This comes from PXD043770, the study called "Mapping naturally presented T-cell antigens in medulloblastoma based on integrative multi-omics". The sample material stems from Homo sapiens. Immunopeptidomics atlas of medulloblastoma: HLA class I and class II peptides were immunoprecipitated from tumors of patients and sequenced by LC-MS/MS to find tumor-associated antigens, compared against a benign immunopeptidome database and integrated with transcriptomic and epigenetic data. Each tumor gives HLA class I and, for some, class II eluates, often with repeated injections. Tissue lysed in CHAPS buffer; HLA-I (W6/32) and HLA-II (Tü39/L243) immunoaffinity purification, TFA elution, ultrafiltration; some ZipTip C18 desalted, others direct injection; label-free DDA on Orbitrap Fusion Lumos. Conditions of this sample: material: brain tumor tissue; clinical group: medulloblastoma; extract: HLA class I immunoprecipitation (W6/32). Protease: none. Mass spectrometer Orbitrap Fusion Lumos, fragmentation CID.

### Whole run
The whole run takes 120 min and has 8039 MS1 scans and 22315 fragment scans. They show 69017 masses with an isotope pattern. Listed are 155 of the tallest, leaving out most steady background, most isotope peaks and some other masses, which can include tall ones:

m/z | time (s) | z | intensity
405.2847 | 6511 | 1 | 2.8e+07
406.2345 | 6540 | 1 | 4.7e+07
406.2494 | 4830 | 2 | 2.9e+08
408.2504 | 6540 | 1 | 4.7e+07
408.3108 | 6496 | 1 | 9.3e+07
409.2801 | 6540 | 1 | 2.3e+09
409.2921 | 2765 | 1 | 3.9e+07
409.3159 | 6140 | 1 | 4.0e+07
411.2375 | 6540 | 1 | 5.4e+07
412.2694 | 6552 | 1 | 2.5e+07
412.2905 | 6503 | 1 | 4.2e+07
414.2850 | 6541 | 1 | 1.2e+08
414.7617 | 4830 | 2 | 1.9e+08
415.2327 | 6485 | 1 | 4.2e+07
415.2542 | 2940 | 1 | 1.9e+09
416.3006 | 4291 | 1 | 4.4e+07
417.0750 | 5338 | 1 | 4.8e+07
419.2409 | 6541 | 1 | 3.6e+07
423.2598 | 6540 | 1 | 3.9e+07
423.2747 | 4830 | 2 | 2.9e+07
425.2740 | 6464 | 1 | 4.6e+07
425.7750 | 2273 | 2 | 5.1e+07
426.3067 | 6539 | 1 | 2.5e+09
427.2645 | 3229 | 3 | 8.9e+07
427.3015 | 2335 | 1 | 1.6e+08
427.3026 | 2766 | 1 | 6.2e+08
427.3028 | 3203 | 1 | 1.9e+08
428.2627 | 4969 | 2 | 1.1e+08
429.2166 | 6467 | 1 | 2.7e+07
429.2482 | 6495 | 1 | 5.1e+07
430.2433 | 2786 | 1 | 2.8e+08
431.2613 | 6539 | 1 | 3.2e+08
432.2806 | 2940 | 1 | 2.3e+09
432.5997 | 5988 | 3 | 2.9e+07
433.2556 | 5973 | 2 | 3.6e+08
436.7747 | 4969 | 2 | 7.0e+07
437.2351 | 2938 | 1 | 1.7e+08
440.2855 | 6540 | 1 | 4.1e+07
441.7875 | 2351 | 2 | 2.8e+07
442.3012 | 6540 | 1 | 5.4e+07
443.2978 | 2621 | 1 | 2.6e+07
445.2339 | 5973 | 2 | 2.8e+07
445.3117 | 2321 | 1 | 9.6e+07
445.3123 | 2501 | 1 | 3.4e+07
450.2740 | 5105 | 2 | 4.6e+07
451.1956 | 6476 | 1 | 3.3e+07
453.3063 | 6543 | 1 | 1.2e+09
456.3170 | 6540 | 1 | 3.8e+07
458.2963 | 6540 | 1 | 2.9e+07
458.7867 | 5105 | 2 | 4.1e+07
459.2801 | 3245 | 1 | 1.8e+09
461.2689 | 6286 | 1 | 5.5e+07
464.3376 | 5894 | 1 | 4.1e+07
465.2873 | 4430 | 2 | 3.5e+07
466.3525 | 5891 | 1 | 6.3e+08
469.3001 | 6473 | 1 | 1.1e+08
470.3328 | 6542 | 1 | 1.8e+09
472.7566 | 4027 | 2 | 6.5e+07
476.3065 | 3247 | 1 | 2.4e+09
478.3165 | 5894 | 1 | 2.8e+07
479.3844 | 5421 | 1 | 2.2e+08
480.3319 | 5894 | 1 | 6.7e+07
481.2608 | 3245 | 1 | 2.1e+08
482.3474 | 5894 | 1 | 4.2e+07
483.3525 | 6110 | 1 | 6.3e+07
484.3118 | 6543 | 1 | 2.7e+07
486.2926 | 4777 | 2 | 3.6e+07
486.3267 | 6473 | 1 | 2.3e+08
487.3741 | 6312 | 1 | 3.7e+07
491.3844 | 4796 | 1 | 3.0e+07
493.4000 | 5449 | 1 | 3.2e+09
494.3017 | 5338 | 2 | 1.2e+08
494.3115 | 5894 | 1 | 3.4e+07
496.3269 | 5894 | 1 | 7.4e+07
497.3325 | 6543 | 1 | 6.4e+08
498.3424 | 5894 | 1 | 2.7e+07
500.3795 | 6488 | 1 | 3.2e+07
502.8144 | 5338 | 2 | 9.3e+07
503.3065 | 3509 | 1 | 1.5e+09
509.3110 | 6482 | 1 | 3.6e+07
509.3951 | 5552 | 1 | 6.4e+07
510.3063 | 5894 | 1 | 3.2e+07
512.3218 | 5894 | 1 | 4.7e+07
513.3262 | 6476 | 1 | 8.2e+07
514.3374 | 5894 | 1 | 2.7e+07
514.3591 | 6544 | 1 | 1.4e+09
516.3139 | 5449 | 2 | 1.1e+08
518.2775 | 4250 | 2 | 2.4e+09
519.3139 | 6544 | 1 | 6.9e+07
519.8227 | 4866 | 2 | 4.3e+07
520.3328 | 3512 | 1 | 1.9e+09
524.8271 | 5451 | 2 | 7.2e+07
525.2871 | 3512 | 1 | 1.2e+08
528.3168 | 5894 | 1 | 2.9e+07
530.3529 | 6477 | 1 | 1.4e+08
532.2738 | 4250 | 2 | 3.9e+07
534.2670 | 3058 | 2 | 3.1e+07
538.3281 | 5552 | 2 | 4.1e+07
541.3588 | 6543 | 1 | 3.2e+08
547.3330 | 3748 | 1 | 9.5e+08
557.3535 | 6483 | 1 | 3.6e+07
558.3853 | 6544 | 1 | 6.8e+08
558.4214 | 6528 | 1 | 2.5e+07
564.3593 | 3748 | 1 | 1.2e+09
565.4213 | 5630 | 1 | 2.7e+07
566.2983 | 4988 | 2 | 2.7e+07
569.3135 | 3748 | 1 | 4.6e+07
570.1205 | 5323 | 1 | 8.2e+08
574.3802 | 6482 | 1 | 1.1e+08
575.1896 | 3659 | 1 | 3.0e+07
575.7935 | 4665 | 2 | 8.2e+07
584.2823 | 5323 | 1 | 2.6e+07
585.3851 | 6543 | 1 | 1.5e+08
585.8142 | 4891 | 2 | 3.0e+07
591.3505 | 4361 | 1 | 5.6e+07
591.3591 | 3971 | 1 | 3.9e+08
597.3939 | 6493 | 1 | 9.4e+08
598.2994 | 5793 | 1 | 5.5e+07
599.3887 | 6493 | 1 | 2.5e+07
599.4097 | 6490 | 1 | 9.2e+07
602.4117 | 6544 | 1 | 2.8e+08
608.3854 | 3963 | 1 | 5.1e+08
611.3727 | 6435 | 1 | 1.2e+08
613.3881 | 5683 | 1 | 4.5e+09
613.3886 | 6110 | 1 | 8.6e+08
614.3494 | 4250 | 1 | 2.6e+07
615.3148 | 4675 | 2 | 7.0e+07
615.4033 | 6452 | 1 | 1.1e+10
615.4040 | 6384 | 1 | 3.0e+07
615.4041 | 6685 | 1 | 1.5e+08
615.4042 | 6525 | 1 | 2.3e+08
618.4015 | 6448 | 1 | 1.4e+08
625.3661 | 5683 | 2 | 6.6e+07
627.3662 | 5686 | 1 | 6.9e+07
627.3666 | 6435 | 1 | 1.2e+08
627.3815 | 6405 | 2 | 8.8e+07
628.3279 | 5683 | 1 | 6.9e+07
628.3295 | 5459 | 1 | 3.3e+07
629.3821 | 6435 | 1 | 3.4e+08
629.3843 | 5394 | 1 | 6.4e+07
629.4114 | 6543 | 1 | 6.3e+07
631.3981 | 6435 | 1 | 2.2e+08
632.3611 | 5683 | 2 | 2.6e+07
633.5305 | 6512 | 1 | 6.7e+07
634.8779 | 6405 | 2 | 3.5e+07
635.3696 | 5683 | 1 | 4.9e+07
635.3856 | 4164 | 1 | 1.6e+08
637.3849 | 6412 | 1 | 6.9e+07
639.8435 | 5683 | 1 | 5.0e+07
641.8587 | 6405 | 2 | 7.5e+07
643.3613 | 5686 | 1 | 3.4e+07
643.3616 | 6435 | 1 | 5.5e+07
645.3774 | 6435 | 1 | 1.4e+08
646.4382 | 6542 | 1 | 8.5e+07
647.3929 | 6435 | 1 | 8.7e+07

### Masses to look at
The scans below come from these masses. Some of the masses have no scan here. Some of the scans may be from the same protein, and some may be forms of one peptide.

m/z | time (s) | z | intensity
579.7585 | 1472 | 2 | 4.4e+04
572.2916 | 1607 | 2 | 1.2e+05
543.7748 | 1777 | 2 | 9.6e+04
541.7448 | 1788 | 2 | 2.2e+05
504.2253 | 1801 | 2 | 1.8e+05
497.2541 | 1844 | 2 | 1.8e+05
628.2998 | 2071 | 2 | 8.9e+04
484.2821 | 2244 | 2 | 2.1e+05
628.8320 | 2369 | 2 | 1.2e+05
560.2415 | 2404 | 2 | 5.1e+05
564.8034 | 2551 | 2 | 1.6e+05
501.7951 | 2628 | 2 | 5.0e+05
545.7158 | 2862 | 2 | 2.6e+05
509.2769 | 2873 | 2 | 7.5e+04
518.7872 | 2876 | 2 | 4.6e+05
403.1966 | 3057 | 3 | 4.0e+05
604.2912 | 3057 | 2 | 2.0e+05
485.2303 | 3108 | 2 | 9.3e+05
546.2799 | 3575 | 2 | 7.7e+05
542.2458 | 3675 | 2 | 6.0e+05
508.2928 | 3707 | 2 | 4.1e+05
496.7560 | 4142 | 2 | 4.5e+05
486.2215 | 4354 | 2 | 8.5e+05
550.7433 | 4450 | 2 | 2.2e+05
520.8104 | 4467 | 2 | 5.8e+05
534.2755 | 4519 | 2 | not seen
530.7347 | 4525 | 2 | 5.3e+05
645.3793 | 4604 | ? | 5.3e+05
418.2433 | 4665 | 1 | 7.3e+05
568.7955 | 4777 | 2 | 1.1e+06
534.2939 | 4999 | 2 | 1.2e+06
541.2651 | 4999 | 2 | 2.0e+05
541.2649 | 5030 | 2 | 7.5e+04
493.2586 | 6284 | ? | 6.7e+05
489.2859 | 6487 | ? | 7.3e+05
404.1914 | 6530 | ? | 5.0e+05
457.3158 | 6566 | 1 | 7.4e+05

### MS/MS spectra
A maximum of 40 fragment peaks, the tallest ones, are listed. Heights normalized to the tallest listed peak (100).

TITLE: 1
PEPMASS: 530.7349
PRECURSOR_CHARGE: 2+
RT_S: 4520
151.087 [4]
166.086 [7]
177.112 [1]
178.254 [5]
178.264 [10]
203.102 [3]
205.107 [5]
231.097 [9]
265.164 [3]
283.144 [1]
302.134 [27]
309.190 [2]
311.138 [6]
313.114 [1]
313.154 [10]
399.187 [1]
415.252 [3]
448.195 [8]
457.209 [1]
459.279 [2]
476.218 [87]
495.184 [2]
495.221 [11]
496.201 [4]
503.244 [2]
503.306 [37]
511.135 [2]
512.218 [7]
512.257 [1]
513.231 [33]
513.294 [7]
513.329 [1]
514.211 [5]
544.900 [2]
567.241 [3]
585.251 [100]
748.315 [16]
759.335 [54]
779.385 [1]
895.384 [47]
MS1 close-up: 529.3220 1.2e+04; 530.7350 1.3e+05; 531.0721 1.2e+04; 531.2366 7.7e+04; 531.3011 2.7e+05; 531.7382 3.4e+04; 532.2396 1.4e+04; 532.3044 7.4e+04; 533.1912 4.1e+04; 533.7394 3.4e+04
Assignments:
166.086 y1 +F
313.154 y2 +F
476.218 y3 +Y
759.335 y6 +PGE
231.097 b2 +TE
302.134 b3 +A
399.187 b4 +P
585.251 b6 +GE
748.315 b7 +Y
895.384 b8 +F
567.241 b6-H2O
203.102 a2
283.144 internal YF-CO
311.138 internal YF
Sequence: TEAPGEYFF
Posterior probability: 0.99
Competing matches: n/a
Protein: Inosine-5'-monophosphate dehydrogenase 2 (IMPDH2, P12268) (or a close relative)

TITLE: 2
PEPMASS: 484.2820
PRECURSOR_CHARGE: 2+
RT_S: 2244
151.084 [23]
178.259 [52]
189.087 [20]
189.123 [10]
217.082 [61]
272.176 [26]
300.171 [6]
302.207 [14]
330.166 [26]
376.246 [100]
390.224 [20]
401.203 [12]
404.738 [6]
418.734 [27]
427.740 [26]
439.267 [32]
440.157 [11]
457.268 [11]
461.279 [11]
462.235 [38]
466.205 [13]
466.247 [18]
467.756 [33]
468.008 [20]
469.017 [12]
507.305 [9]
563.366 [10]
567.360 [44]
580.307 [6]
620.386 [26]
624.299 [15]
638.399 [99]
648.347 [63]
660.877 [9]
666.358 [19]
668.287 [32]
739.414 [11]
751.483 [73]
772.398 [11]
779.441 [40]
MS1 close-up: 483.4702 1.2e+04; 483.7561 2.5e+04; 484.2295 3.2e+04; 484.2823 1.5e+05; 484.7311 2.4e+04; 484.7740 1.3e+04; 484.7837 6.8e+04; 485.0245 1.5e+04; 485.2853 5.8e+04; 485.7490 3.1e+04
Assignments:
189.123 y2 +GI
302.207 y3 +I
439.267 y4 +H
567.360 y5 +K
638.399 y6 +A
751.483 y7 +I
376.246 y7++
217.082 b2 +SE
330.166 b3 +I
401.203 b4 +A
666.358 b6 +KH
779.441 b7 +I
390.224 b7++
418.734 b8++ +G
648.347 b6-H2O
189.087 a2
Sequence: SEIAKHIGI
Posterior probability: 0.99
Competing matches: n/a
Protein: Glutamate receptor 4 (GRIA4, P48058)

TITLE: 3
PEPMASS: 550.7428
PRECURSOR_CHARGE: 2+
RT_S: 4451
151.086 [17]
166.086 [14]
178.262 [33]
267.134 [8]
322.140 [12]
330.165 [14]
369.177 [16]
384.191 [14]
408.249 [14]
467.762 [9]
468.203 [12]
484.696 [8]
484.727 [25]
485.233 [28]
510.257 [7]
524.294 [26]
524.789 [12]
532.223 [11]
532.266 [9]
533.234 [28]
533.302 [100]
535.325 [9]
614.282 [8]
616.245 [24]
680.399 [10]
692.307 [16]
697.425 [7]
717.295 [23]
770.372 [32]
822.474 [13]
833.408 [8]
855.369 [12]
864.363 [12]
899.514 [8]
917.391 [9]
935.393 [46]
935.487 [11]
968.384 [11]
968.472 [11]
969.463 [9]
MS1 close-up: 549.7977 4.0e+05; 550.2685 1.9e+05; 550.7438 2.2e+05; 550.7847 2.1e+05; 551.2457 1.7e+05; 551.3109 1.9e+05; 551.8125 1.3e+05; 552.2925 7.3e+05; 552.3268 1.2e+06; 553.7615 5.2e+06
Assignments:
166.086 y1 +F
384.191 y3 +FA
485.233 y4 +T
614.282 y5 +E
616.245 b5
717.295 b6 +T
864.363 b7 +F
935.393 b8 +A
917.391 b8-H2O
Sequence: EEEVETFAF
Posterior probability: 0.99
Competing matches: n/a
Protein: Heat shock protein HSP 90-beta (HSP90AB1, P08238) (or a close relative)
Probably mixed in: VETPYGSVTF (2+, m/z 550.27): y2 267.134, b3 330.165, y5 510.257, y7 770.372, b8 833.408

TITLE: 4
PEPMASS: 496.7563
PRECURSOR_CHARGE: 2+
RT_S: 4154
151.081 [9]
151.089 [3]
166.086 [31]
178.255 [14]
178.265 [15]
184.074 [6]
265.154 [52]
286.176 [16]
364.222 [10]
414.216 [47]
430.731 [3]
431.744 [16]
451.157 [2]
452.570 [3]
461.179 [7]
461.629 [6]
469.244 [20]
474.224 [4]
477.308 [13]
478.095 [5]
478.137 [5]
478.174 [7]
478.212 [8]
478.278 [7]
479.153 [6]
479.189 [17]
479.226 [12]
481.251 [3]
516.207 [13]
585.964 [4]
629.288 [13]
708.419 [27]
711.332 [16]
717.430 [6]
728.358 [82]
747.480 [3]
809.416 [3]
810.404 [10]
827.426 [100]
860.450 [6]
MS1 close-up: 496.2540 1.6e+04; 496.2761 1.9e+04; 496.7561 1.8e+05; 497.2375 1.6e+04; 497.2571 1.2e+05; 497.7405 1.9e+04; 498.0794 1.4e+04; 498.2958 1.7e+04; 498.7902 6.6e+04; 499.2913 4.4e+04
Assignments:
166.086 y1 +F
265.154 y2 +V
364.222 y3 +V
477.308 y4 +L
516.207 b5
629.288 b6 +L
728.358 b7 +V
827.426 b8 +V
860.450 y8-H2O
711.332 b7-NH3
809.416 b8-H2O
810.404 b8-NH3
Sequence: NESGQLVVF
Posterior probability: 0.99
Competing matches: n/a
Protein: Translocating chain-associated membrane protein 2 (TRAM2, Q15035)

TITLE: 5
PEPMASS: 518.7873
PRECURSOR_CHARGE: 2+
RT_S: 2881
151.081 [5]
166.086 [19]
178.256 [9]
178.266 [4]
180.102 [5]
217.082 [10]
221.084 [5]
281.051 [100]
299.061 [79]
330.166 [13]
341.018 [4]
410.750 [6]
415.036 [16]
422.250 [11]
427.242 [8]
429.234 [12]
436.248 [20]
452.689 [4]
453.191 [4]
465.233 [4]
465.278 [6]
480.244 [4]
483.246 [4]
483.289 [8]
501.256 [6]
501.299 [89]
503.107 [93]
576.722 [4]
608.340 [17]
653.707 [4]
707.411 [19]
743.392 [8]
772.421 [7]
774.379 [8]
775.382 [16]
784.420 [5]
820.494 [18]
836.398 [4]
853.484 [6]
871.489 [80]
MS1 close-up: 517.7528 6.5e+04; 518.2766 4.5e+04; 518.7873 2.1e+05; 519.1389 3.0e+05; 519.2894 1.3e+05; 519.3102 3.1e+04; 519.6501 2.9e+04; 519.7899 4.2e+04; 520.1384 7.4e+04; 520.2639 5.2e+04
Assignments:
166.086 y1 +F
480.244 y4 +QSV
608.340 y5 +K
707.411 y6 +V
820.494 y7 +I
410.750 y7++
217.082 b2 +SE
330.166 b3 +I
429.234 b4 +V
772.421 b7 +KQS
871.489 b8 +V
436.248 b8++
853.484 b8-H2O
427.242 b8-H2O++
Sequence: SEIVKQSVF
Posterior probability: 0.99
Competing matches: n/a
Protein: Glycogen phosphorylase, brain form (PYGB, P11216)

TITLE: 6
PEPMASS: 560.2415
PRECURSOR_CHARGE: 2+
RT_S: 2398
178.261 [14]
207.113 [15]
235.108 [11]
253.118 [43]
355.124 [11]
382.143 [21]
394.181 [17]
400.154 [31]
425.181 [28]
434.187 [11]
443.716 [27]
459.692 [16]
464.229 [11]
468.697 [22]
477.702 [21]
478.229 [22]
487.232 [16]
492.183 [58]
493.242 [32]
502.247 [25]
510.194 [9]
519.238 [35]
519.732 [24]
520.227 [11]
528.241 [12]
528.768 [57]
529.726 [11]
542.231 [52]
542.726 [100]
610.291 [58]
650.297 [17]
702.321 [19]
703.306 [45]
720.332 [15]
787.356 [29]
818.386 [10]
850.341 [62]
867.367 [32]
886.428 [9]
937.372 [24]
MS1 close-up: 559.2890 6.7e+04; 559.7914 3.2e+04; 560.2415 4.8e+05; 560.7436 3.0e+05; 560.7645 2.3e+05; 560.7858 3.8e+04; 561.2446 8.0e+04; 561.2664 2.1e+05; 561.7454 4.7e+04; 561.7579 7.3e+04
Assignments:
253.118 y2 +SF
400.154 y3 +M(ox)
610.291 y5 +PI
510.194 b4
720.332 b6 +PI
867.367 b7 +M(ox)
434.187 b7++
477.702 b8++ +S
235.108 y2-H2O
382.143 y3-H2O
355.124 b3-H2O
492.183 b4-H2O
702.321 b6-H2O
703.306 b6-NH3
850.341 b7-NH3
425.181 b7-H2O++
937.372 b8-NH3
468.697 b8-H2O++
528.241 precursor-CH4SO++
Sequence: QEDHPIM(ox)SF
Posterior probability: 0.99
Competing matches: n/a
Protein: WD repeat-containing protein 26 (WDR26, Q9H7D7)
Probably mixed in: AYVHM(ox)VTHF (2+, m/z 560.76): y5 650.297, y6 787.356, b7 818.386, y7 886.428

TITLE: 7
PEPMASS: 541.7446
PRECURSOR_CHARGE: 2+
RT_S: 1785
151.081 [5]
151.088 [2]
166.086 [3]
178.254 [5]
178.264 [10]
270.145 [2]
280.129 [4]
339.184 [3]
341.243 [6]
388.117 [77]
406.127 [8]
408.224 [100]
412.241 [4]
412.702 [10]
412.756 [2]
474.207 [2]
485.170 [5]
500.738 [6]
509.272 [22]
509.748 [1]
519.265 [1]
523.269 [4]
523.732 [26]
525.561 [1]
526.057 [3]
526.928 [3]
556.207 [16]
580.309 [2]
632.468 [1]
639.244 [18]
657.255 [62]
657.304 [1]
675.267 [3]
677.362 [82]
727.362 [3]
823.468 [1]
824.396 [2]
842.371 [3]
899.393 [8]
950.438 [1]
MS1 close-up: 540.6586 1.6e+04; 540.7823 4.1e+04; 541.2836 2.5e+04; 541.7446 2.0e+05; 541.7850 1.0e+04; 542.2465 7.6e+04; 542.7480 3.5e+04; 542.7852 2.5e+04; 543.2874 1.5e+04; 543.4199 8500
Assignments:
166.086 y1 +F
280.129 y3 +GG
408.224 y4 +K
509.272 y5 +T
580.309 y6 +A
677.362 y7 +P
339.184 y7++
824.396 y8 +M(ox)
412.702 y8++
406.127 b3 +EEM(ox)
675.267 b6 +PAT
388.117 b3-H2O
485.170 b4-H2O
556.207 b5-H2O
657.255 b6-H2O
842.371 b8-H2O
899.393 b9-H2O
509.748 precursor-CH4SO++
270.145 internal PAT
Sequence: EEM(ox)PATKGGF
Posterior probability: 0.99
Competing matches: n/a
Protein: Nuclear pore complex protein Nup153 (NUP153, P49790)

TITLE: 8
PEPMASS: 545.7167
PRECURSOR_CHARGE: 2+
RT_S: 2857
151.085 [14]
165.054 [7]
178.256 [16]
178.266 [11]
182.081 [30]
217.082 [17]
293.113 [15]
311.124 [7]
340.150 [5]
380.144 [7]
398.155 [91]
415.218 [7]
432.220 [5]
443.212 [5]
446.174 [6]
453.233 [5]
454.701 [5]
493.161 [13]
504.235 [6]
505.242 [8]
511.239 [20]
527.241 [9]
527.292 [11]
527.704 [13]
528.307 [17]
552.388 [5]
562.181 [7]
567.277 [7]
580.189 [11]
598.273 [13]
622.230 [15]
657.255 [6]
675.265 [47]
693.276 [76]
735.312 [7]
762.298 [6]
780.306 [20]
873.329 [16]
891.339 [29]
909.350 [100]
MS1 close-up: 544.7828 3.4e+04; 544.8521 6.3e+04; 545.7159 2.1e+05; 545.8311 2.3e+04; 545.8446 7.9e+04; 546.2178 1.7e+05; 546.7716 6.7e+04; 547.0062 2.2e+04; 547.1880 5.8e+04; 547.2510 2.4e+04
Assignments:
182.081 y1 +Y
311.124 y2 +E
398.155 y3 +S
511.239 y4 +L
598.273 y5 +S
493.161 b4
580.189 b5 +S
693.276 b6 +L
780.306 b7 +S
909.350 b8 +E
293.113 y2-H2O
380.144 y3-H2O
562.181 b5-H2O
675.265 b6-H2O
762.298 b7-H2O
891.339 b8-H2O
217.082 a2
Sequence: DEM(ox)TSLSEY
Posterior probability: 0.99
Competing matches: n/a
Protein: Heat shock protein HSP 90-beta (HSP90AB1, P08238) (or a close relative)

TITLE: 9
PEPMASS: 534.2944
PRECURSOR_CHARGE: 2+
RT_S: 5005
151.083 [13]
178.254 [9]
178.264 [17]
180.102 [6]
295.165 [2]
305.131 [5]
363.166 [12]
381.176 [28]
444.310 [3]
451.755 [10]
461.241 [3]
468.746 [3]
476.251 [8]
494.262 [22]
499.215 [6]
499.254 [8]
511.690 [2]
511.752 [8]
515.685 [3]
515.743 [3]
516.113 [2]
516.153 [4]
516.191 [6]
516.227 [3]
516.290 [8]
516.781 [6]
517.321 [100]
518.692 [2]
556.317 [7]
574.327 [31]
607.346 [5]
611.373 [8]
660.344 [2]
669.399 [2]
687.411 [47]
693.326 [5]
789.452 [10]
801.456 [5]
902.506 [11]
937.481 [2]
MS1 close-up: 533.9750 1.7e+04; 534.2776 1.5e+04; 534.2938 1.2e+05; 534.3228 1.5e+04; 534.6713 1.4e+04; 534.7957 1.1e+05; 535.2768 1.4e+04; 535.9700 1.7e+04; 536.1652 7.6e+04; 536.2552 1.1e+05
Assignments:
381.176 y3 +NTF
494.262 y4 +I
607.346 y5 +I
461.241 b4
574.327 b5 +I
687.411 b6 +I
801.456 b7 +N
902.506 b8 +T
363.166 y3-H2O
476.251 y4-H2O
789.452 y7-H2O
556.317 b5-H2O
669.399 b6-H2O
Sequence: LM(ox)SLIINTF
Posterior probability: 0.99
Competing matches: n/a
Protein: Heat shock protein HSP 90-beta (HSP90AB1, P08238) (or a close relative)

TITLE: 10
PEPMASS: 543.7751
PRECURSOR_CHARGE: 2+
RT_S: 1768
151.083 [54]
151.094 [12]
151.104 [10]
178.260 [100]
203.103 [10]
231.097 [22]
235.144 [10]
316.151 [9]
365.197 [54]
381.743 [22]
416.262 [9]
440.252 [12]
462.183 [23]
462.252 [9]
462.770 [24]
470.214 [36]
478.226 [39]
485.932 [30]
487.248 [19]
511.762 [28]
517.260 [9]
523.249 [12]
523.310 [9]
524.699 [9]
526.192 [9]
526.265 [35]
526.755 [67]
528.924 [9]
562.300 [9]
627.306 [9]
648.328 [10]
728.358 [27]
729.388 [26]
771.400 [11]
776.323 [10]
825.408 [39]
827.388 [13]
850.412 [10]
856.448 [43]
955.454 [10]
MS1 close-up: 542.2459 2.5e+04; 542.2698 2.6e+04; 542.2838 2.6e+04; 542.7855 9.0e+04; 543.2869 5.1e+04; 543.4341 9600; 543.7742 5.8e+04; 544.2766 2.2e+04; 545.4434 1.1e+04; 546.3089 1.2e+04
Assignments:
728.358 y7
856.448 y8 +K
231.097 b2 +TE
627.306 b6
827.388 b8 +AE
955.454 b9 +Q
478.226 b9++
203.103 a2
Sequence: TEKGPNAEQL
Posterior probability: 0.99
Competing matches: n/a
Protein: Serine/threonine-protein phosphatase 6 regulatory subunit 1 (PPP6R1, Q9UPN7)

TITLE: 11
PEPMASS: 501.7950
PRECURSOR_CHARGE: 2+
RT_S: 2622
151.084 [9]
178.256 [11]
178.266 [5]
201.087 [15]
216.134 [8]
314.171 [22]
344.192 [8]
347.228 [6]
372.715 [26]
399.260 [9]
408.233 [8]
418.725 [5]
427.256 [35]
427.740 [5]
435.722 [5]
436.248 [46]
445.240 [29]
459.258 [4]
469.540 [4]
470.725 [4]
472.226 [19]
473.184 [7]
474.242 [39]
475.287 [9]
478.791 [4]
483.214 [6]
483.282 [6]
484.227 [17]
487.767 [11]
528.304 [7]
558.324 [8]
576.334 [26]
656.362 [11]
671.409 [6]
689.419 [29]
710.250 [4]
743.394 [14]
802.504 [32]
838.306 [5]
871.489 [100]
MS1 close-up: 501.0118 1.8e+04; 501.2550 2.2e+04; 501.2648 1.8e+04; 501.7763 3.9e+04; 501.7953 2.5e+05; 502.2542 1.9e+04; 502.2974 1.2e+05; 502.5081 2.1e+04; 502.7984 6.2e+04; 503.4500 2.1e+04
Assignments:
347.228 y3 +SKL
475.287 y4 +Q
576.334 y5 +T
689.419 y6 +I
802.504 y7 +I
201.087 b2 +AE
314.171 b3 +I
427.256 b4 +I
528.304 b5 +T
656.362 b6 +Q
743.394 b7 +S
871.489 b8 +K
436.248 b8++
558.324 y5-H2O
671.409 y6-H2O
399.260 a4
216.134 internal SK
344.192 internal QSK
445.240 internal TQSK
Sequence: AEIITQSKL
Posterior probability: 0.99
Competing matches: n/a
Protein: Cas scaffolding protein family member 4 (CASS4, Q9NQ75)

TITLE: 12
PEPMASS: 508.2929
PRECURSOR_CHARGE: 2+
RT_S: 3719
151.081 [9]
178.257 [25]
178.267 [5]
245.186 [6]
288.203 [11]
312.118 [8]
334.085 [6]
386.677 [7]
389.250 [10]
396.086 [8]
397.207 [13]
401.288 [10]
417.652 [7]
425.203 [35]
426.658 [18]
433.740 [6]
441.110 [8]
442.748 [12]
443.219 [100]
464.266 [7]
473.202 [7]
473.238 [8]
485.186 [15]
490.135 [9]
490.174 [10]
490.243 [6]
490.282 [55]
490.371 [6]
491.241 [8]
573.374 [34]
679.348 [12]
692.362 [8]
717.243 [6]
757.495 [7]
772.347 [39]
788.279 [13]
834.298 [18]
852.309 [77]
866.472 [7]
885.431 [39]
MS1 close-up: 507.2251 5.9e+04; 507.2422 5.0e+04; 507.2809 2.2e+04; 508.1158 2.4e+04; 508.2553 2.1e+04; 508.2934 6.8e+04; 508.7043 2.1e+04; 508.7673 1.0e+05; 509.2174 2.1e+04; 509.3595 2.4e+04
Assignments:
288.203 y2 +RL
401.288 y3 +I
573.374 y5 +AT
757.495 y7 +AL
443.219 b4
442.748 b8++
312.118 b3-H2O
425.203 b4-H2O
866.472 b8-H2O
433.740 b8-H2O++
Sequence: EEALATIRL
Posterior probability: 0.99
Competing matches: n/a
Protein: Ataxin-10 (ATXN10, Q9UBB4)

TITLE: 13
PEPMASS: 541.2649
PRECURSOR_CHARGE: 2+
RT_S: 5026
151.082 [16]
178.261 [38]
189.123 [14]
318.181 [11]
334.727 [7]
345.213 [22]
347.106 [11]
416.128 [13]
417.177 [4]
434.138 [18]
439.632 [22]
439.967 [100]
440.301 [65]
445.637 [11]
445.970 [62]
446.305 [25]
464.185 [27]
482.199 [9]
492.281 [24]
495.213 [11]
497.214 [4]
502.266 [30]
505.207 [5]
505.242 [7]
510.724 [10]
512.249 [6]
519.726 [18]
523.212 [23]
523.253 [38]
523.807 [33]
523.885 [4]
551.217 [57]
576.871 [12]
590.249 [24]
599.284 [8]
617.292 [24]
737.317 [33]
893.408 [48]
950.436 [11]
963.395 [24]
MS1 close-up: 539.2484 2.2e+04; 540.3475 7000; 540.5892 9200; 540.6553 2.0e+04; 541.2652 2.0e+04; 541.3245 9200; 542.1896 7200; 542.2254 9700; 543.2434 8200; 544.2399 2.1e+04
Assignments:
189.123 y2 +GL
345.213 y4 +GV
492.281 y5 +F
590.249 b5
737.317 b6 +F
893.408 b8 +GV
950.436 b9 +G
Sequence: EEAM(ox)IFGVGL
Posterior probability: 0.90
Competing matches: n/a
Protein: Phosphatidylinositol 3,4,5-trisphosphate-dependent Rac exchanger 2 protein (PREX2, Q70Z35)

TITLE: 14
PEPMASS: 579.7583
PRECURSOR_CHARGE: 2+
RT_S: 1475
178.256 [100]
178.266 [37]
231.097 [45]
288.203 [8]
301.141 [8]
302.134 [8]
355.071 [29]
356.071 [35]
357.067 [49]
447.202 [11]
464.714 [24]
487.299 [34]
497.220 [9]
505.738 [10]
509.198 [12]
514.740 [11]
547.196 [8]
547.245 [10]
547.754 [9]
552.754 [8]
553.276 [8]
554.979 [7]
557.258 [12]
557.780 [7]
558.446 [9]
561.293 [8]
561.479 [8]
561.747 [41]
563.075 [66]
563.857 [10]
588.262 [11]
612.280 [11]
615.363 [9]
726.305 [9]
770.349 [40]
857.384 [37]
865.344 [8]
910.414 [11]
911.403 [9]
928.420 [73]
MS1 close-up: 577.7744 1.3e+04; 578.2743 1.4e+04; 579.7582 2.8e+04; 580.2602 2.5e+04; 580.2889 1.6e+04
Assignments:
612.280 y5
770.349 y7 +GT
857.384 y8 +S
928.420 y9 +A
464.714 y9++
231.097 b2 +TE
302.134 b3 +A
865.344 b9
497.220 b10++ +K
910.414 y9-H2O
911.403 y9-NH3
447.202 internal GNM(ox)K
Sequence: TEASGTGNM(ox)KF
Posterior probability: 0.99
Competing matches: n/a
Protein: Glycogen phosphorylase, liver form (PYGL, P06737) (or a close relative)

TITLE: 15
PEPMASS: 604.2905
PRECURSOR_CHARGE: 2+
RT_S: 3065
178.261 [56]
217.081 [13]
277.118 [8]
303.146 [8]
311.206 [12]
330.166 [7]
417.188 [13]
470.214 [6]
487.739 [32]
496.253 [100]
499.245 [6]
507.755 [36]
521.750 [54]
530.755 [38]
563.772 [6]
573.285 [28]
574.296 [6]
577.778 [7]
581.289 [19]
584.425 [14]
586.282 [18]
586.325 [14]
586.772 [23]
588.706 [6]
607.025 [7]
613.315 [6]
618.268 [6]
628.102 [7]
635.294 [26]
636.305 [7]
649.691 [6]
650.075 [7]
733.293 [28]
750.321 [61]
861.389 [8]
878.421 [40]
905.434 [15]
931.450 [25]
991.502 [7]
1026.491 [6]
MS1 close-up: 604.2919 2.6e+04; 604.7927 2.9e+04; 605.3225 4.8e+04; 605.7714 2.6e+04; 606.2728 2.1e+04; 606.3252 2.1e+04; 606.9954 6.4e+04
Assignments:
303.146 y2 +HF
417.188 y3 +N
635.294 y5 +FA
750.321 y6 +D
878.421 y7 +K
991.502 y8 +I
496.253 y8++
217.081 b2 +SE
330.166 b3 +I
573.285 b5 +KD
905.434 b8 +FAN
521.750 b9++ +H
470.214 y4-H2O
618.268 y5-NH3
733.293 y6-NH3
861.389 y7-NH3
487.739 y8-NH3++
Sequence: SEIKDFANHF
Posterior probability: 0.99
Competing matches: n/a
Protein: Zinc finger protein 280D (ZNF280D, Q6N043)

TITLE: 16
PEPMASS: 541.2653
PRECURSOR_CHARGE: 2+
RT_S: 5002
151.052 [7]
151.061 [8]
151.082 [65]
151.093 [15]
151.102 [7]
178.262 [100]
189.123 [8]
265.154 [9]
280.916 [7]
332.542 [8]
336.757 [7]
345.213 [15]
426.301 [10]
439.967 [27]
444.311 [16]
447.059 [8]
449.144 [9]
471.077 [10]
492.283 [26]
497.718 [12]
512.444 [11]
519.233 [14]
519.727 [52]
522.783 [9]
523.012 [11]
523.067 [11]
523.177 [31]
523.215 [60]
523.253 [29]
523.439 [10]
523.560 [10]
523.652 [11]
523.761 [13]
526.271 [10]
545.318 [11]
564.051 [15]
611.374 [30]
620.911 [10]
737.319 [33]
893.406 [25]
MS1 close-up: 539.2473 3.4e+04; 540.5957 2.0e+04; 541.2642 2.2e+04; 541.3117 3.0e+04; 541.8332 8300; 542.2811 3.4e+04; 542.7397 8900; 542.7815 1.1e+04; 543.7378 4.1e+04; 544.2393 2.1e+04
Same precursor as scan 13 and at about the same time. Recurring here: scan 13's b6, b8, y2, y4 and y5.
Assignments:
189.123 y2 +GL
345.213 y4 +GV
492.283 y5 +F
737.319 b6
893.406 b8 +GV
Sequence: EEAM(ox)IFGVGL
Posterior probability: 0.90
Competing matches: n/a
Protein: Phosphatidylinositol 3,4,5-trisphosphate-dependent Rac exchanger 2 protein (PREX2, Q70Z35)

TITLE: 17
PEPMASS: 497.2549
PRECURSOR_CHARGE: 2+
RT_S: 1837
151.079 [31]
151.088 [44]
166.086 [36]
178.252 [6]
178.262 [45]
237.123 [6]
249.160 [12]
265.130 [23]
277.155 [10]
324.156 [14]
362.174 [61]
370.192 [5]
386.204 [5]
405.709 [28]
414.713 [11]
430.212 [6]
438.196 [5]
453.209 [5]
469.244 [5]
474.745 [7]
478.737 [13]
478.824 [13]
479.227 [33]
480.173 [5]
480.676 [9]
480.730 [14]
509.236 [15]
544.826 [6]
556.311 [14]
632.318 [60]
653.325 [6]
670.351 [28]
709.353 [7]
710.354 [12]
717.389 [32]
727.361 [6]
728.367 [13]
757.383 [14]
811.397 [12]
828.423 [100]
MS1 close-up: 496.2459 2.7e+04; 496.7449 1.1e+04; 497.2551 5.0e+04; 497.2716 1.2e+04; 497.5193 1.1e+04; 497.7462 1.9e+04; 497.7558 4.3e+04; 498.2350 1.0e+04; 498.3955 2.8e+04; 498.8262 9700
Assignments:
166.086 y1 +F
237.123 y2 +A
324.156 y3 +S
438.196 y4 +N
509.236 y5 +A
386.204 b3 +KEQ
556.311 b5 +VA
670.351 b6 +N
757.383 b7 +S
828.423 b8 +A
414.713 b8++
653.325 b6-NH3
370.192 b7-H2O++
811.397 b8-NH3
405.709 b8-H2O++
Sequence: KEQVANSAF
Posterior probability: 0.99
Competing matches: n/a
Protein: Heat shock protein HSP 90-beta (HSP90AB1, P08238) (or a close relative)

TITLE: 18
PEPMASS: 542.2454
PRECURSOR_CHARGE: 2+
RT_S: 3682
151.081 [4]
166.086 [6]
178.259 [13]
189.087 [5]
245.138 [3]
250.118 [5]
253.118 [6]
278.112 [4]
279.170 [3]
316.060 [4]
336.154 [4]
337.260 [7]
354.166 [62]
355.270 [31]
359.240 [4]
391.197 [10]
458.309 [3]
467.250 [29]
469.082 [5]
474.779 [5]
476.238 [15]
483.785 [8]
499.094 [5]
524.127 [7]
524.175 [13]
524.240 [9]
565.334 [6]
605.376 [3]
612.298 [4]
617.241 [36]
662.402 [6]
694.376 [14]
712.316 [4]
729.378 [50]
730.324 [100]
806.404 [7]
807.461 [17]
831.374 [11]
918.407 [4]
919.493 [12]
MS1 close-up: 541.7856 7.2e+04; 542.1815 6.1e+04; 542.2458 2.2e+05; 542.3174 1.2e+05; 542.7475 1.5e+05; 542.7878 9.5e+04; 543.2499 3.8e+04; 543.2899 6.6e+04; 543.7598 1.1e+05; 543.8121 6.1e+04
Assignments:
166.086 y1 +F
253.118 y2 +S
354.166 y3 +T
467.250 y4 +I
617.241 b6
730.324 b7 +I
831.374 b8 +T
918.407 b9 +S
336.154 y3-H2O
712.316 b7-H2O
189.087 a2
Sequence: SEAEEAITSF
Posterior probability: 0.90
Competing matches: n/a
Protein: ELAV-like protein 1 (ELAVL1, Q15717)
Probably mixed in: NYIEGTKLF (2+, m/z 542.79): b2 278.112, y2 279.170, b3 391.197, y5 565.334, y6 694.376, b7 806.404, y7 807.461, b8 919.493

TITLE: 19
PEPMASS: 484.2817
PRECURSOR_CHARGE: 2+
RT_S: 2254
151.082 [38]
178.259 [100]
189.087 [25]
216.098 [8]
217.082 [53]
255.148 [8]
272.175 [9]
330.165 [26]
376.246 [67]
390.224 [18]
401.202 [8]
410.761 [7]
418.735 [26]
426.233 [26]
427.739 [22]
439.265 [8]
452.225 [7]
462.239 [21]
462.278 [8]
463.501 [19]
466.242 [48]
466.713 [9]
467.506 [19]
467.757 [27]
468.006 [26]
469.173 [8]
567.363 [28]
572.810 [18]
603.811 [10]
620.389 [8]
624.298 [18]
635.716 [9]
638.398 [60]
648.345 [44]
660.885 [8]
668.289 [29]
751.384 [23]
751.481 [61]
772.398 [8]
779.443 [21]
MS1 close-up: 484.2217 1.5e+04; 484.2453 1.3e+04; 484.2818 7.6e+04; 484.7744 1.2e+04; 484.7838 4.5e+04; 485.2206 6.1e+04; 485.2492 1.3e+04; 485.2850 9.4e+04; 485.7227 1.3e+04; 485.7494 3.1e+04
Same precursor as scan 2 and at about the same time. Shared peaks include scan 2's b7, b7++, b8++, y4, y5, y6, y7 and y7++.
Assignments:
439.265 y4
567.363 y5 +K
638.398 y6 +A
751.481 y7 +I
376.246 y7++
217.082 b2 +SE
330.165 b3 +I
401.202 b4 +A
779.443 b7 +KHI
390.224 b7++
418.735 b8++ +G
648.345 b6-H2O
189.087 a2
Sequence: SEIAKHIGI
Posterior probability: 0.99
Competing matches: n/a
Protein: Glutamate receptor 4 (GRIA4, P48058)

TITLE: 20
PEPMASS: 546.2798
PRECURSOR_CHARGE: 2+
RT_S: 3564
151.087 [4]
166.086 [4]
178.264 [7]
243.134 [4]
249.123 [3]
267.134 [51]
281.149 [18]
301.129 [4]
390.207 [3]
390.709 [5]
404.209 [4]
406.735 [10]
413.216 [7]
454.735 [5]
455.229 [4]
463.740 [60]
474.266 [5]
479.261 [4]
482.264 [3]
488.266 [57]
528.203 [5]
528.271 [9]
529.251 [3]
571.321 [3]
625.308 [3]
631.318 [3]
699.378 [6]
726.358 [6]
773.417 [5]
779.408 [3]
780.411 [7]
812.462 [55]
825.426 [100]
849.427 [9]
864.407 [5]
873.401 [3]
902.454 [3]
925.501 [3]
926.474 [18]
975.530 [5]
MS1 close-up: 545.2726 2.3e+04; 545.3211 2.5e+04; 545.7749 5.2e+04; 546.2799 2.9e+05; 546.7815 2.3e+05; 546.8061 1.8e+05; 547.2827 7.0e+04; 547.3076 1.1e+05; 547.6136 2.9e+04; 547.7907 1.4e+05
Assignments:
166.086 y1 +F
267.134 y2 +T
301.129 b2 +HY
625.308 b5 +PLN
726.358 b6 +T
825.426 b7 +V
413.216 b7++
926.474 b8 +T
463.740 b8++
249.123 y2-H2O
773.417 y7-H2O
404.209 b7-H2O++
454.735 b8-H2O++
455.229 b8-NH3++
Sequence: HYPLNTVTF
Posterior probability: 0.99
Competing matches: n/a
Protein: Tensin-1 (TNS1, Q9HBL0)

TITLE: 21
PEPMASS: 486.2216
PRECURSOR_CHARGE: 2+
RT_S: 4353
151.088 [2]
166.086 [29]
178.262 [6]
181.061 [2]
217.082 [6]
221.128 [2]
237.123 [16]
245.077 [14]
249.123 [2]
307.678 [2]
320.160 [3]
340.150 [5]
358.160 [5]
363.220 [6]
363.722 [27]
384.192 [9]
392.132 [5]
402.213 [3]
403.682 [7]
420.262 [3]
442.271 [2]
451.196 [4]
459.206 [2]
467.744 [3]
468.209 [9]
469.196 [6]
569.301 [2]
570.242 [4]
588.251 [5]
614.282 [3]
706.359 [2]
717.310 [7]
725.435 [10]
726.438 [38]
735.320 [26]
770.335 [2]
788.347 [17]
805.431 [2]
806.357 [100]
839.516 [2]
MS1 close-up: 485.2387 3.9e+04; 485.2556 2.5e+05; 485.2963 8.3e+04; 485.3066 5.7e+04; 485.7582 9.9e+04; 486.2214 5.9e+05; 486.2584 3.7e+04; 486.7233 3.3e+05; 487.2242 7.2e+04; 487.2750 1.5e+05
Relative to scan 3, the neutral mass is about 129.04 Da lighter. Shared peaks include that scan's y1, y3 and y5. Moved by the same mass: scan 3's b6 to 588.251 (b5 here), b7 to 735.320 (b6 here), b8 to 806.357 (b7 here).
Assignments:
166.086 y1 +F
237.123 y2 +A
384.192 y3 +F
614.282 y5 +ET
358.160 b3 +EEV
588.251 b5 +ET
735.320 b6 +F
806.357 b7 +A
340.150 b3-H2O
469.196 b4-H2O
570.242 b5-H2O
717.310 b6-H2O
788.347 b7-H2O
221.128 internal TF-CO
249.123 internal TF
320.160 internal TFA
459.206 internal EVET
Sequence: EEVETFAF
Posterior probability: 0.99
Competing matches: n/a
Protein: Heat shock protein HSP 90-beta (HSP90AB1, P08238) (or a close relative)

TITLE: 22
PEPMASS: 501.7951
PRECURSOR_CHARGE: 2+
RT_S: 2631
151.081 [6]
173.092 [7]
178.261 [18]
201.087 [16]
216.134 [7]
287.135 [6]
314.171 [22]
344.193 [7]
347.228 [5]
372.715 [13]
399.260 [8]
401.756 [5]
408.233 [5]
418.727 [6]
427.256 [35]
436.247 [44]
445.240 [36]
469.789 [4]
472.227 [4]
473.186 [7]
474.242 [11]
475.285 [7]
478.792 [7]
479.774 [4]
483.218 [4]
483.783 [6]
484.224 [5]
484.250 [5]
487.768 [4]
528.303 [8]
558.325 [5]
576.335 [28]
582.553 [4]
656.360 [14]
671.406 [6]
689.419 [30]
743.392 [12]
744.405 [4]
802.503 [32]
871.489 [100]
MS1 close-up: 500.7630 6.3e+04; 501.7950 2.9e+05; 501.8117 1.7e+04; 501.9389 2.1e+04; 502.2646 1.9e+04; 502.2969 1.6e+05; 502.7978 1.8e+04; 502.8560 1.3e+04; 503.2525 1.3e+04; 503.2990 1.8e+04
Same precursor as scan 11 and at about the same time. Shared peaks include that scan's b7, b8, b8++, y3, y4, y5, y6 and y7.
Assignments:
347.228 y3 +SKL
475.285 y4 +Q
576.335 y5 +T
689.419 y6 +I
802.503 y7 +I
401.756 y7++
201.087 b2 +AE
314.171 b3 +I
427.256 b4 +I
528.303 b5 +T
656.360 b6 +Q
743.392 b7 +S
871.489 b8 +K
436.247 b8++
558.325 y5-H2O
671.406 y6-H2O
173.092 a2
399.260 a4
216.134 internal SK
344.193 internal QSK
445.240 internal TQSK
Sequence: AEIITQSKL
Posterior probability: 0.99
Competing matches: n/a
Protein: Cas scaffolding protein family member 4 (CASS4, Q9NQ75)

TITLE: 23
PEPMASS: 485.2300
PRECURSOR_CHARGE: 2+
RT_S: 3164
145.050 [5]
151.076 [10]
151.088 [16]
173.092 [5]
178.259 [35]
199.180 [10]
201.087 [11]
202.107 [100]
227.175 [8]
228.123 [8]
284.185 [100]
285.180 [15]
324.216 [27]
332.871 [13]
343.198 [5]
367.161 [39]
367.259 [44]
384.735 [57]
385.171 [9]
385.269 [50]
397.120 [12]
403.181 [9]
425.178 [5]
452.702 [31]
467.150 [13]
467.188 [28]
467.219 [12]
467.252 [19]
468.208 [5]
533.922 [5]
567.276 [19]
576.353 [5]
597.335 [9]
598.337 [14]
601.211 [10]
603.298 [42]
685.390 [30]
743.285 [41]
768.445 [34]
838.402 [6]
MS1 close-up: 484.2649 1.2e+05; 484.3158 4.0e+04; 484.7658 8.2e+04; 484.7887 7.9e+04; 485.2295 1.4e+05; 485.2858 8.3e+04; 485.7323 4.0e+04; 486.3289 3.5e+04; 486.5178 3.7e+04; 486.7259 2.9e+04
Assignments:
367.161 y3 +NSF
567.276 y5 +TV
403.181 b4
603.298 b6 +TV
385.171 b4-H2O
Sequence: SESVTVNSF
Posterior probability: 0.55
Competing matches: SDSLSLNSF (prob. 0.35)
Another sequence also explains some of the peaks.
Protein: Serine/threonine-protein phosphatase 6 regulatory subunit 1 (PPP6R1, Q9UPN7), if the peptide is right

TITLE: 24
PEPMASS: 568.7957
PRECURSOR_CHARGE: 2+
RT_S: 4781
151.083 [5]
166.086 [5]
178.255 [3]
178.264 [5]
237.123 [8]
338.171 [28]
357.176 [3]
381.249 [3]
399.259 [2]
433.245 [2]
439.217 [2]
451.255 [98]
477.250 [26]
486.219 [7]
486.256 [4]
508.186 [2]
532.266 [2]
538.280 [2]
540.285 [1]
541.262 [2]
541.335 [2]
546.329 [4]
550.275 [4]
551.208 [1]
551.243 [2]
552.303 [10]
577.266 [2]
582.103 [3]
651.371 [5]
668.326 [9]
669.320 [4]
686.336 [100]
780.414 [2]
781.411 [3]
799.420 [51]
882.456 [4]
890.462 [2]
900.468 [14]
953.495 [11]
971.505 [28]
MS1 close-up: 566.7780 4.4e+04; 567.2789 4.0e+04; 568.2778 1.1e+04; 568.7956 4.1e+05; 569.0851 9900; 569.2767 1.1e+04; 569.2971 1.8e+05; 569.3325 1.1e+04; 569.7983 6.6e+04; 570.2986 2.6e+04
Assignments:
166.086 y1 +F
237.123 y2 +A
338.171 y3 +T
451.255 y4 +L
651.371 y6 +SL
780.414 y7 +E
357.176 b3 +VEQ
486.219 b4 +E
686.336 b6 +SL
799.420 b7 +L
900.468 b8 +T
971.505 b9 +A
433.245 y4-H2O
546.329 y5-H2O
890.462 y8-H2O
668.326 b6-H2O
781.411 b7-H2O
882.456 b8-H2O
953.495 b9-H2O
399.259 internal LLTA
Sequence: VEQESLLTAF
Posterior probability: 0.99
Competing matches: n/a
Protein: Ataxin-10 (ATXN10, Q9UBB4)

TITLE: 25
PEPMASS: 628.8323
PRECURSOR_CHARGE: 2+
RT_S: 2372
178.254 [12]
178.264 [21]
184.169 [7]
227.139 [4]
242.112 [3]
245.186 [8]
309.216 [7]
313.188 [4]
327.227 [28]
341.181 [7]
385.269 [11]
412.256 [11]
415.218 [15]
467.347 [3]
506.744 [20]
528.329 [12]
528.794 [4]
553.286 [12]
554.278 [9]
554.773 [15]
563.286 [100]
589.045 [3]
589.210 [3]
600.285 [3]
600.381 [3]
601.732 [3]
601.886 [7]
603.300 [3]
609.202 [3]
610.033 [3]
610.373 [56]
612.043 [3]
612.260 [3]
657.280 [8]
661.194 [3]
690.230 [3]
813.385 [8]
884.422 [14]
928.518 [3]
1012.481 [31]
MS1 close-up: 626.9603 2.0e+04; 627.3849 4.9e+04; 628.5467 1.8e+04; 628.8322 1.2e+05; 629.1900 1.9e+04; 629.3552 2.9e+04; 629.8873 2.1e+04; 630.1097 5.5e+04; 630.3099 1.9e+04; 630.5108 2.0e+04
Assignments:
245.186 y2 +LL
600.381 y5 +RAQ
928.518 y8 +EAQ
528.794 y9++ +Q
657.280 b6
813.385 b7 +R
884.422 b8 +A
1012.481 b9 +Q
506.744 b9++
563.286 b10++ +L
554.278 b10-H2O++
554.773 b10-NH3++
313.188 internal AQL
Sequence: AEQEAQRAQLL
Posterior probability: 0.99
Competing matches: n/a
Protein: GTPase IMAP family member 4 (GIMAP4, Q9NUV9)

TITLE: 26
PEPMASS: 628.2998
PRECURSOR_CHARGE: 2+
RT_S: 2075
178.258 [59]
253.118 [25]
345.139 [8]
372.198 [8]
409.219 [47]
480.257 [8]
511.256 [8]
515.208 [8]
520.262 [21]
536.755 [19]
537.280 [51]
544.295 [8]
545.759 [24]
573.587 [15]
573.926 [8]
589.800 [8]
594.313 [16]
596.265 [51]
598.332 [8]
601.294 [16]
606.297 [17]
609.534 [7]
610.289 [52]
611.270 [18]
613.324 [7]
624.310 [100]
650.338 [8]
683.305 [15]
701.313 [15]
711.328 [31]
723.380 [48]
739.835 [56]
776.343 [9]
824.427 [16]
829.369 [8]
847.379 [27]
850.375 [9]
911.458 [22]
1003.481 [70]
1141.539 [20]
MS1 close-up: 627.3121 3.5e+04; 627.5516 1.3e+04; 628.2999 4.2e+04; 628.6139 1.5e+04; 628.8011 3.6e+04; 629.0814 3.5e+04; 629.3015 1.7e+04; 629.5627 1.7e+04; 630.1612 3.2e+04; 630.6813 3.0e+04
Assignments:
253.118 y2 +SF
409.219 y3 +R
480.257 y4 +A
537.280 y5 +G
624.310 y6 +S
723.380 y7 +V
824.427 y8 +T
911.458 y9 +S
520.262 y10++ +Q
345.139 b3 +SEQ
776.343 b8
847.379 b9 +A
1003.481 b10 +R
545.759 b11++ +S
606.297 y6-H2O
511.256 y10-H2O++
515.208 b5-H2O
701.313 b7-H2O
829.369 b9-H2O
536.755 b11-H2O++
372.198 internal SGAR
Sequence: SEQSTVSGARSF
Posterior probability: 0.99
Competing matches: n/a
Protein: Sal-like protein 2 (SALL2, Q9Y467)

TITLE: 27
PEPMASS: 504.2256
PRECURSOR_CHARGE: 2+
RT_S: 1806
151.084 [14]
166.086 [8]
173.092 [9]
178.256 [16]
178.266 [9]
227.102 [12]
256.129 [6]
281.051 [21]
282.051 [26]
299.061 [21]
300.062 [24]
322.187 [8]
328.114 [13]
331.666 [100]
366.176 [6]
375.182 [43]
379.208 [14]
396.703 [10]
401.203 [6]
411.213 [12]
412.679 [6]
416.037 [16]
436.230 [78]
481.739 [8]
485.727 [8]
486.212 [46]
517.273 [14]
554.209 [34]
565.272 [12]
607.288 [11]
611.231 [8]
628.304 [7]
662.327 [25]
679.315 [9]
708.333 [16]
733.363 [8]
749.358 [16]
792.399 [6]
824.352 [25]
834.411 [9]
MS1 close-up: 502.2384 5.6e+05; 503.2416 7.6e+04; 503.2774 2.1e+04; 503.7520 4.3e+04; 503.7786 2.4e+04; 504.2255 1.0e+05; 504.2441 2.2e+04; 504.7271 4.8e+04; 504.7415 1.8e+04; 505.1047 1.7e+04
Assignments:
166.086 y1 +F
322.187 y2 +R
379.208 y3 +G
436.230 y4 +G
565.272 y5 +E
662.327 y6 +P
331.666 y6++
749.358 y7 +S
375.182 y7++
366.176 y7-H2O++
328.114 b3-H2O
554.209 b5-H2O
611.231 b6-H2O
824.352 b8-H2O
412.679 b8-H2O++
227.102 internal PE
Sequence: EESPEGGRF
Posterior probability: 0.99
Competing matches: n/a
Protein: Arf-GAP with GTPase, ANK repeat and PH domain-containing protein 1 (AGAP1, Q9UPQ3) (or a close relative)

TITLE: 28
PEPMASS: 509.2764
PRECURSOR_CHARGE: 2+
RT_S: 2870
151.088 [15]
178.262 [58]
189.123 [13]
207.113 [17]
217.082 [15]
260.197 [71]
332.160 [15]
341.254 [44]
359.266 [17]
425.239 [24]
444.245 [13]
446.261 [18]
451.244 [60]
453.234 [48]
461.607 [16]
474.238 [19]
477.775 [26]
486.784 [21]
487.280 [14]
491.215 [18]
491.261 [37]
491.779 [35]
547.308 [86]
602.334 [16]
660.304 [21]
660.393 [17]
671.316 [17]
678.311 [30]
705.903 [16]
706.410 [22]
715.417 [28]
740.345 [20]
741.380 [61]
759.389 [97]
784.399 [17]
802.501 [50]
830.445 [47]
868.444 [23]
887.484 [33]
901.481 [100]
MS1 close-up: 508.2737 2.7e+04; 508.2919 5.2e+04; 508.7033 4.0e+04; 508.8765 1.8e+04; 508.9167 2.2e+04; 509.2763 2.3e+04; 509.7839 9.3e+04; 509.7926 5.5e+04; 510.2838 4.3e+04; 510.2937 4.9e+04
Assignments:
260.197 y2 +KL
446.261 y4 +DA
547.308 y5 +T
660.393 y6 +I
453.234 b4-H2O
740.345 b7-H2O
868.444 b8-H2O
Sequence: EEVITDAKL
Posterior probability: 0.99
Competing matches: n/a
Protein: DEP domain-containing protein 1B (DEPDC1B, Q8WUY9)
Probably mixed in: KLVNM(ox)LDAV (2+, m/z 509.78): y2 189.123, b3 341.254, b5 602.334, y6 678.311, b6 715.417, b7 830.445, b8 901.481

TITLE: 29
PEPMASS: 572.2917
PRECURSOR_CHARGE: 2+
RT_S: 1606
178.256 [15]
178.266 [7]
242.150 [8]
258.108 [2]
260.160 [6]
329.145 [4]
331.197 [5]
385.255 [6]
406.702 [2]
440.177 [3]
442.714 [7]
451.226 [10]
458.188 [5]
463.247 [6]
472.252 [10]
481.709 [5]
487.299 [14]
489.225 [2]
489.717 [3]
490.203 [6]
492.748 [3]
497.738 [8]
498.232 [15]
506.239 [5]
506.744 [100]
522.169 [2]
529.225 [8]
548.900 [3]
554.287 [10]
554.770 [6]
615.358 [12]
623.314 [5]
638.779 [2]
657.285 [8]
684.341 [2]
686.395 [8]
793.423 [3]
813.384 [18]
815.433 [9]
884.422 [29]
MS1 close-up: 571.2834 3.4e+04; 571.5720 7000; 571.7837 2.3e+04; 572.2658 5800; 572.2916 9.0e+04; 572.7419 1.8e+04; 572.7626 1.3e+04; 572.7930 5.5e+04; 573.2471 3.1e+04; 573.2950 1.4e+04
Relative to scan 25, the neutral mass is about 113.08 Da lighter. Shared peaks include that scan's b6, b7, b8 and b9++. Moved by the same mass, divided by the ion's charge: that scan's y5 to 487.299 (y4 here), y8 to 815.433 (y7 here), y9++ to 472.252 (y8++ here).
Assignments:
260.160 y2 +QL
331.197 y3 +A
487.299 y4 +R
615.358 y5 +Q
686.395 y6 +A
815.433 y7 +E
472.252 y8++ +Q
329.145 b3 +AEQ
458.188 b4 +E
529.225 b5 +A
657.285 b6 +Q
813.384 b7 +R
884.422 b8 +A
442.714 b8++
506.744 b9++ +Q
242.150 y2-H2O
463.247 y8-H2O++
440.177 b4-H2O
497.738 b9-H2O++
498.232 b9-NH3++
258.108 internal EQ
Sequence: AEQEAQRAQL
Posterior probability: 0.99
Competing matches: n/a
Protein: GTPase IMAP family member 4 (GIMAP4, Q9NUV9)

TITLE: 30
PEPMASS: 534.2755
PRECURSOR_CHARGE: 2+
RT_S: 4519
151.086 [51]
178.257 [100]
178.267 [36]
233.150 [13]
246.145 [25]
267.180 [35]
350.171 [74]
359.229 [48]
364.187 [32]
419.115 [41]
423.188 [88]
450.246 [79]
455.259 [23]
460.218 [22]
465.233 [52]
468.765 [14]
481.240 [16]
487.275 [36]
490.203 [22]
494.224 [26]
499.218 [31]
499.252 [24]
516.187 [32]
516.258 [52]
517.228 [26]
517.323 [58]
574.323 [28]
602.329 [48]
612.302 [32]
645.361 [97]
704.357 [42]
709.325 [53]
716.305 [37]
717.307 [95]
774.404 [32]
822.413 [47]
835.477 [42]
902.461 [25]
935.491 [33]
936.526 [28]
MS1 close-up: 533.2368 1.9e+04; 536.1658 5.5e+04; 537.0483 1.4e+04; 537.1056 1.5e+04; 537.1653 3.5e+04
Assignments:
423.188 y3 +EQF
494.224 y4 +A
704.357 y6 +PL
364.187 b3 +LYS
574.323 b5 +PL
645.361 b6 +A
774.404 b7 +E
902.461 b8 +Q
Sequence: LYSPLAEQF
Posterior probability: 0.99
Competing matches: n/a
Protein: GATOR1 complex protein NPRL3 (NPRL3, Q12980)
Probably mixed in: NQVIFPVSY (2+, m/z 533.78): b4 455.259, y4 465.233, b5 602.329, y5 612.302

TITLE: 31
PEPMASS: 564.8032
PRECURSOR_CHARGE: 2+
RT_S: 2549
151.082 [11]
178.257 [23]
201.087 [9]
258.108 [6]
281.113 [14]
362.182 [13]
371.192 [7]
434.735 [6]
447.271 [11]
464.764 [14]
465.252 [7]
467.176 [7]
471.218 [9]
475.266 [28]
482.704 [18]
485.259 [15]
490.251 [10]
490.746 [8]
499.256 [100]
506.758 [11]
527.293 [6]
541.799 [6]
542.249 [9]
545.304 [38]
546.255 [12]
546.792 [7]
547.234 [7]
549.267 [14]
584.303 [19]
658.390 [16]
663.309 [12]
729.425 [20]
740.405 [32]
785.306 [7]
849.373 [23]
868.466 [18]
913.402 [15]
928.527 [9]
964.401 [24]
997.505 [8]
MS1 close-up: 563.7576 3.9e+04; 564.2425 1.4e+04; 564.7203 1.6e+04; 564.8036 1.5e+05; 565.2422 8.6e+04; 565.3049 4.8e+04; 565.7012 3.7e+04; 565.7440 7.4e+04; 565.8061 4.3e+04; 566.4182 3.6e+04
Assignments:
545.304 y4
658.390 y5 +L
729.425 y6 +A
928.527 y8 +AQ
464.764 y8++
201.087 b2 +AE
471.218 b5 +AQA
584.303 b6 +L
740.405 b7 +R
868.466 b8 +Q
434.735 b8++
997.505 b9 +E
499.256 b9++
371.192 y3-H2O
527.293 y4-H2O
490.251 b9-H2O++
490.746 b9-NH3++
258.108 internal QE
Sequence: AEAQALRQEL
Posterior probability: 0.99
Competing matches: n/a
Protein: Pre-B-cell leukemia transcription factor-interacting protein 1 (PBXIP1, Q96AQ6)
Probably mixed in: SEKGFNGEDF (2+, m/z 565.24): y2 281.113, y4 467.176, b5 549.267, b6 663.309, y7 785.306, b8 849.373, y8 913.402, b9 964.401

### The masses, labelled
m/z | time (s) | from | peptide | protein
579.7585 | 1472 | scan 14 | TEASGTGNM(ox)KF | PYGL (or a close relative)
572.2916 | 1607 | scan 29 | AEQEAQRAQL | GIMAP4
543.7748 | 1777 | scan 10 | TEKGPNAEQL | PPP6R1
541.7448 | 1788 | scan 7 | EEM(ox)PATKGGF | NUP153
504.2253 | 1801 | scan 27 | EESPEGGRF | AGAP1 (or a close relative)
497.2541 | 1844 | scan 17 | KEQVANSAF | HSP90AB1 (or a close relative)
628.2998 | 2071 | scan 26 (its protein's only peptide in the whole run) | SEQSTVSGARSF | SALL2 (rests on one peptide)
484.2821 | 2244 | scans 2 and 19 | SEIAKHIGI | GRIA4
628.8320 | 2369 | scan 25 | AEQEAQRAQLL | GIMAP4
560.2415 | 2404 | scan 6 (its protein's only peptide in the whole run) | QEDHPIM(ox)SF | WDR26 (rests on one peptide)
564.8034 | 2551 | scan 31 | AEAQALRQEL | PBXIP1
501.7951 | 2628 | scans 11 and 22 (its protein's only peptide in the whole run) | AEIITQSKL | CASS4 (rests on one peptide)
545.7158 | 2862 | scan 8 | DEM(ox)TSLSEY | HSP90AB1 (or a close relative)
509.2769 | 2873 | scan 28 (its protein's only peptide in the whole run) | EEVITDAKL | DEPDC1B (rests on one peptide)
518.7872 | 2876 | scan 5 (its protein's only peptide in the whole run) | SEIVKQSVF | PYGB (rests on one peptide)
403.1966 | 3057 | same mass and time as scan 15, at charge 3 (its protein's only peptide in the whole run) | SEIKDFANHF | ZNF280D (rests on one peptide)
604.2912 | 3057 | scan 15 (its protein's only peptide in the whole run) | SEIKDFANHF | ZNF280D (rests on one peptide)
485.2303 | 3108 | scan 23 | SESVTVNSF (uncertain) | PPP6R1, if the peptide is right
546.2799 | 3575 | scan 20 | HYPLNTVTF | TNS1
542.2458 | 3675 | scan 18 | SEAEEAITSF | ELAVL1
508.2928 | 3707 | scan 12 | EEALATIRL | ATXN10
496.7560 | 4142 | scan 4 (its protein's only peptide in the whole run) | NESGQLVVF | TRAM2 (rests on one peptide)
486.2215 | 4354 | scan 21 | EEVETFAF | HSP90AB1 (or a close relative)
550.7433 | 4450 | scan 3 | EEEVETFAF | HSP90AB1 (or a close relative)
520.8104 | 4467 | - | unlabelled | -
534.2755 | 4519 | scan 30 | LYSPLAEQF | NPRL3
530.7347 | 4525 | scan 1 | TEAPGEYFF | IMPDH2 (or a close relative)
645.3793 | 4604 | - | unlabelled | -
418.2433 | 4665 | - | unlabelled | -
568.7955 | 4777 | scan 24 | VEQESLLTAF | ATXN10
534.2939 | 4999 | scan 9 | LM(ox)SLIINTF | HSP90AB1 (or a close relative)
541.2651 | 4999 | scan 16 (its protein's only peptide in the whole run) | EEAM(ox)IFGVGL | PREX2 (rests on one peptide)
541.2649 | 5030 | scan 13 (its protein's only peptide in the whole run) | EEAM(ox)IFGVGL | PREX2 (rests on one peptide)
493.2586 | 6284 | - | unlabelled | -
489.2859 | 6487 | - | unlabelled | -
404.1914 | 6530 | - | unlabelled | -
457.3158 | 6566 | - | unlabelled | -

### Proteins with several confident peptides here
- Scans 3, 8, 9, 17 and 21: 5 peptides of Heat shock protein HSP 90-beta (HSP90AB1, P08238). These scans cover residues 9-17, 24-32, 464-472 and 491-499 of its 724 residues. Each could also come from a close relative.
- Scans 12 and 24: 2 peptides of Ataxin-10 (ATXN10, Q9UBB4). These scans cover residues 123-132 and 298-306 of its 475 residues.
- Scans 25 and 29: 2 peptides of GTPase IMAP family member 4 (GIMAP4, Q9NUV9). These scans cover residues 196-206 of its 329 residues.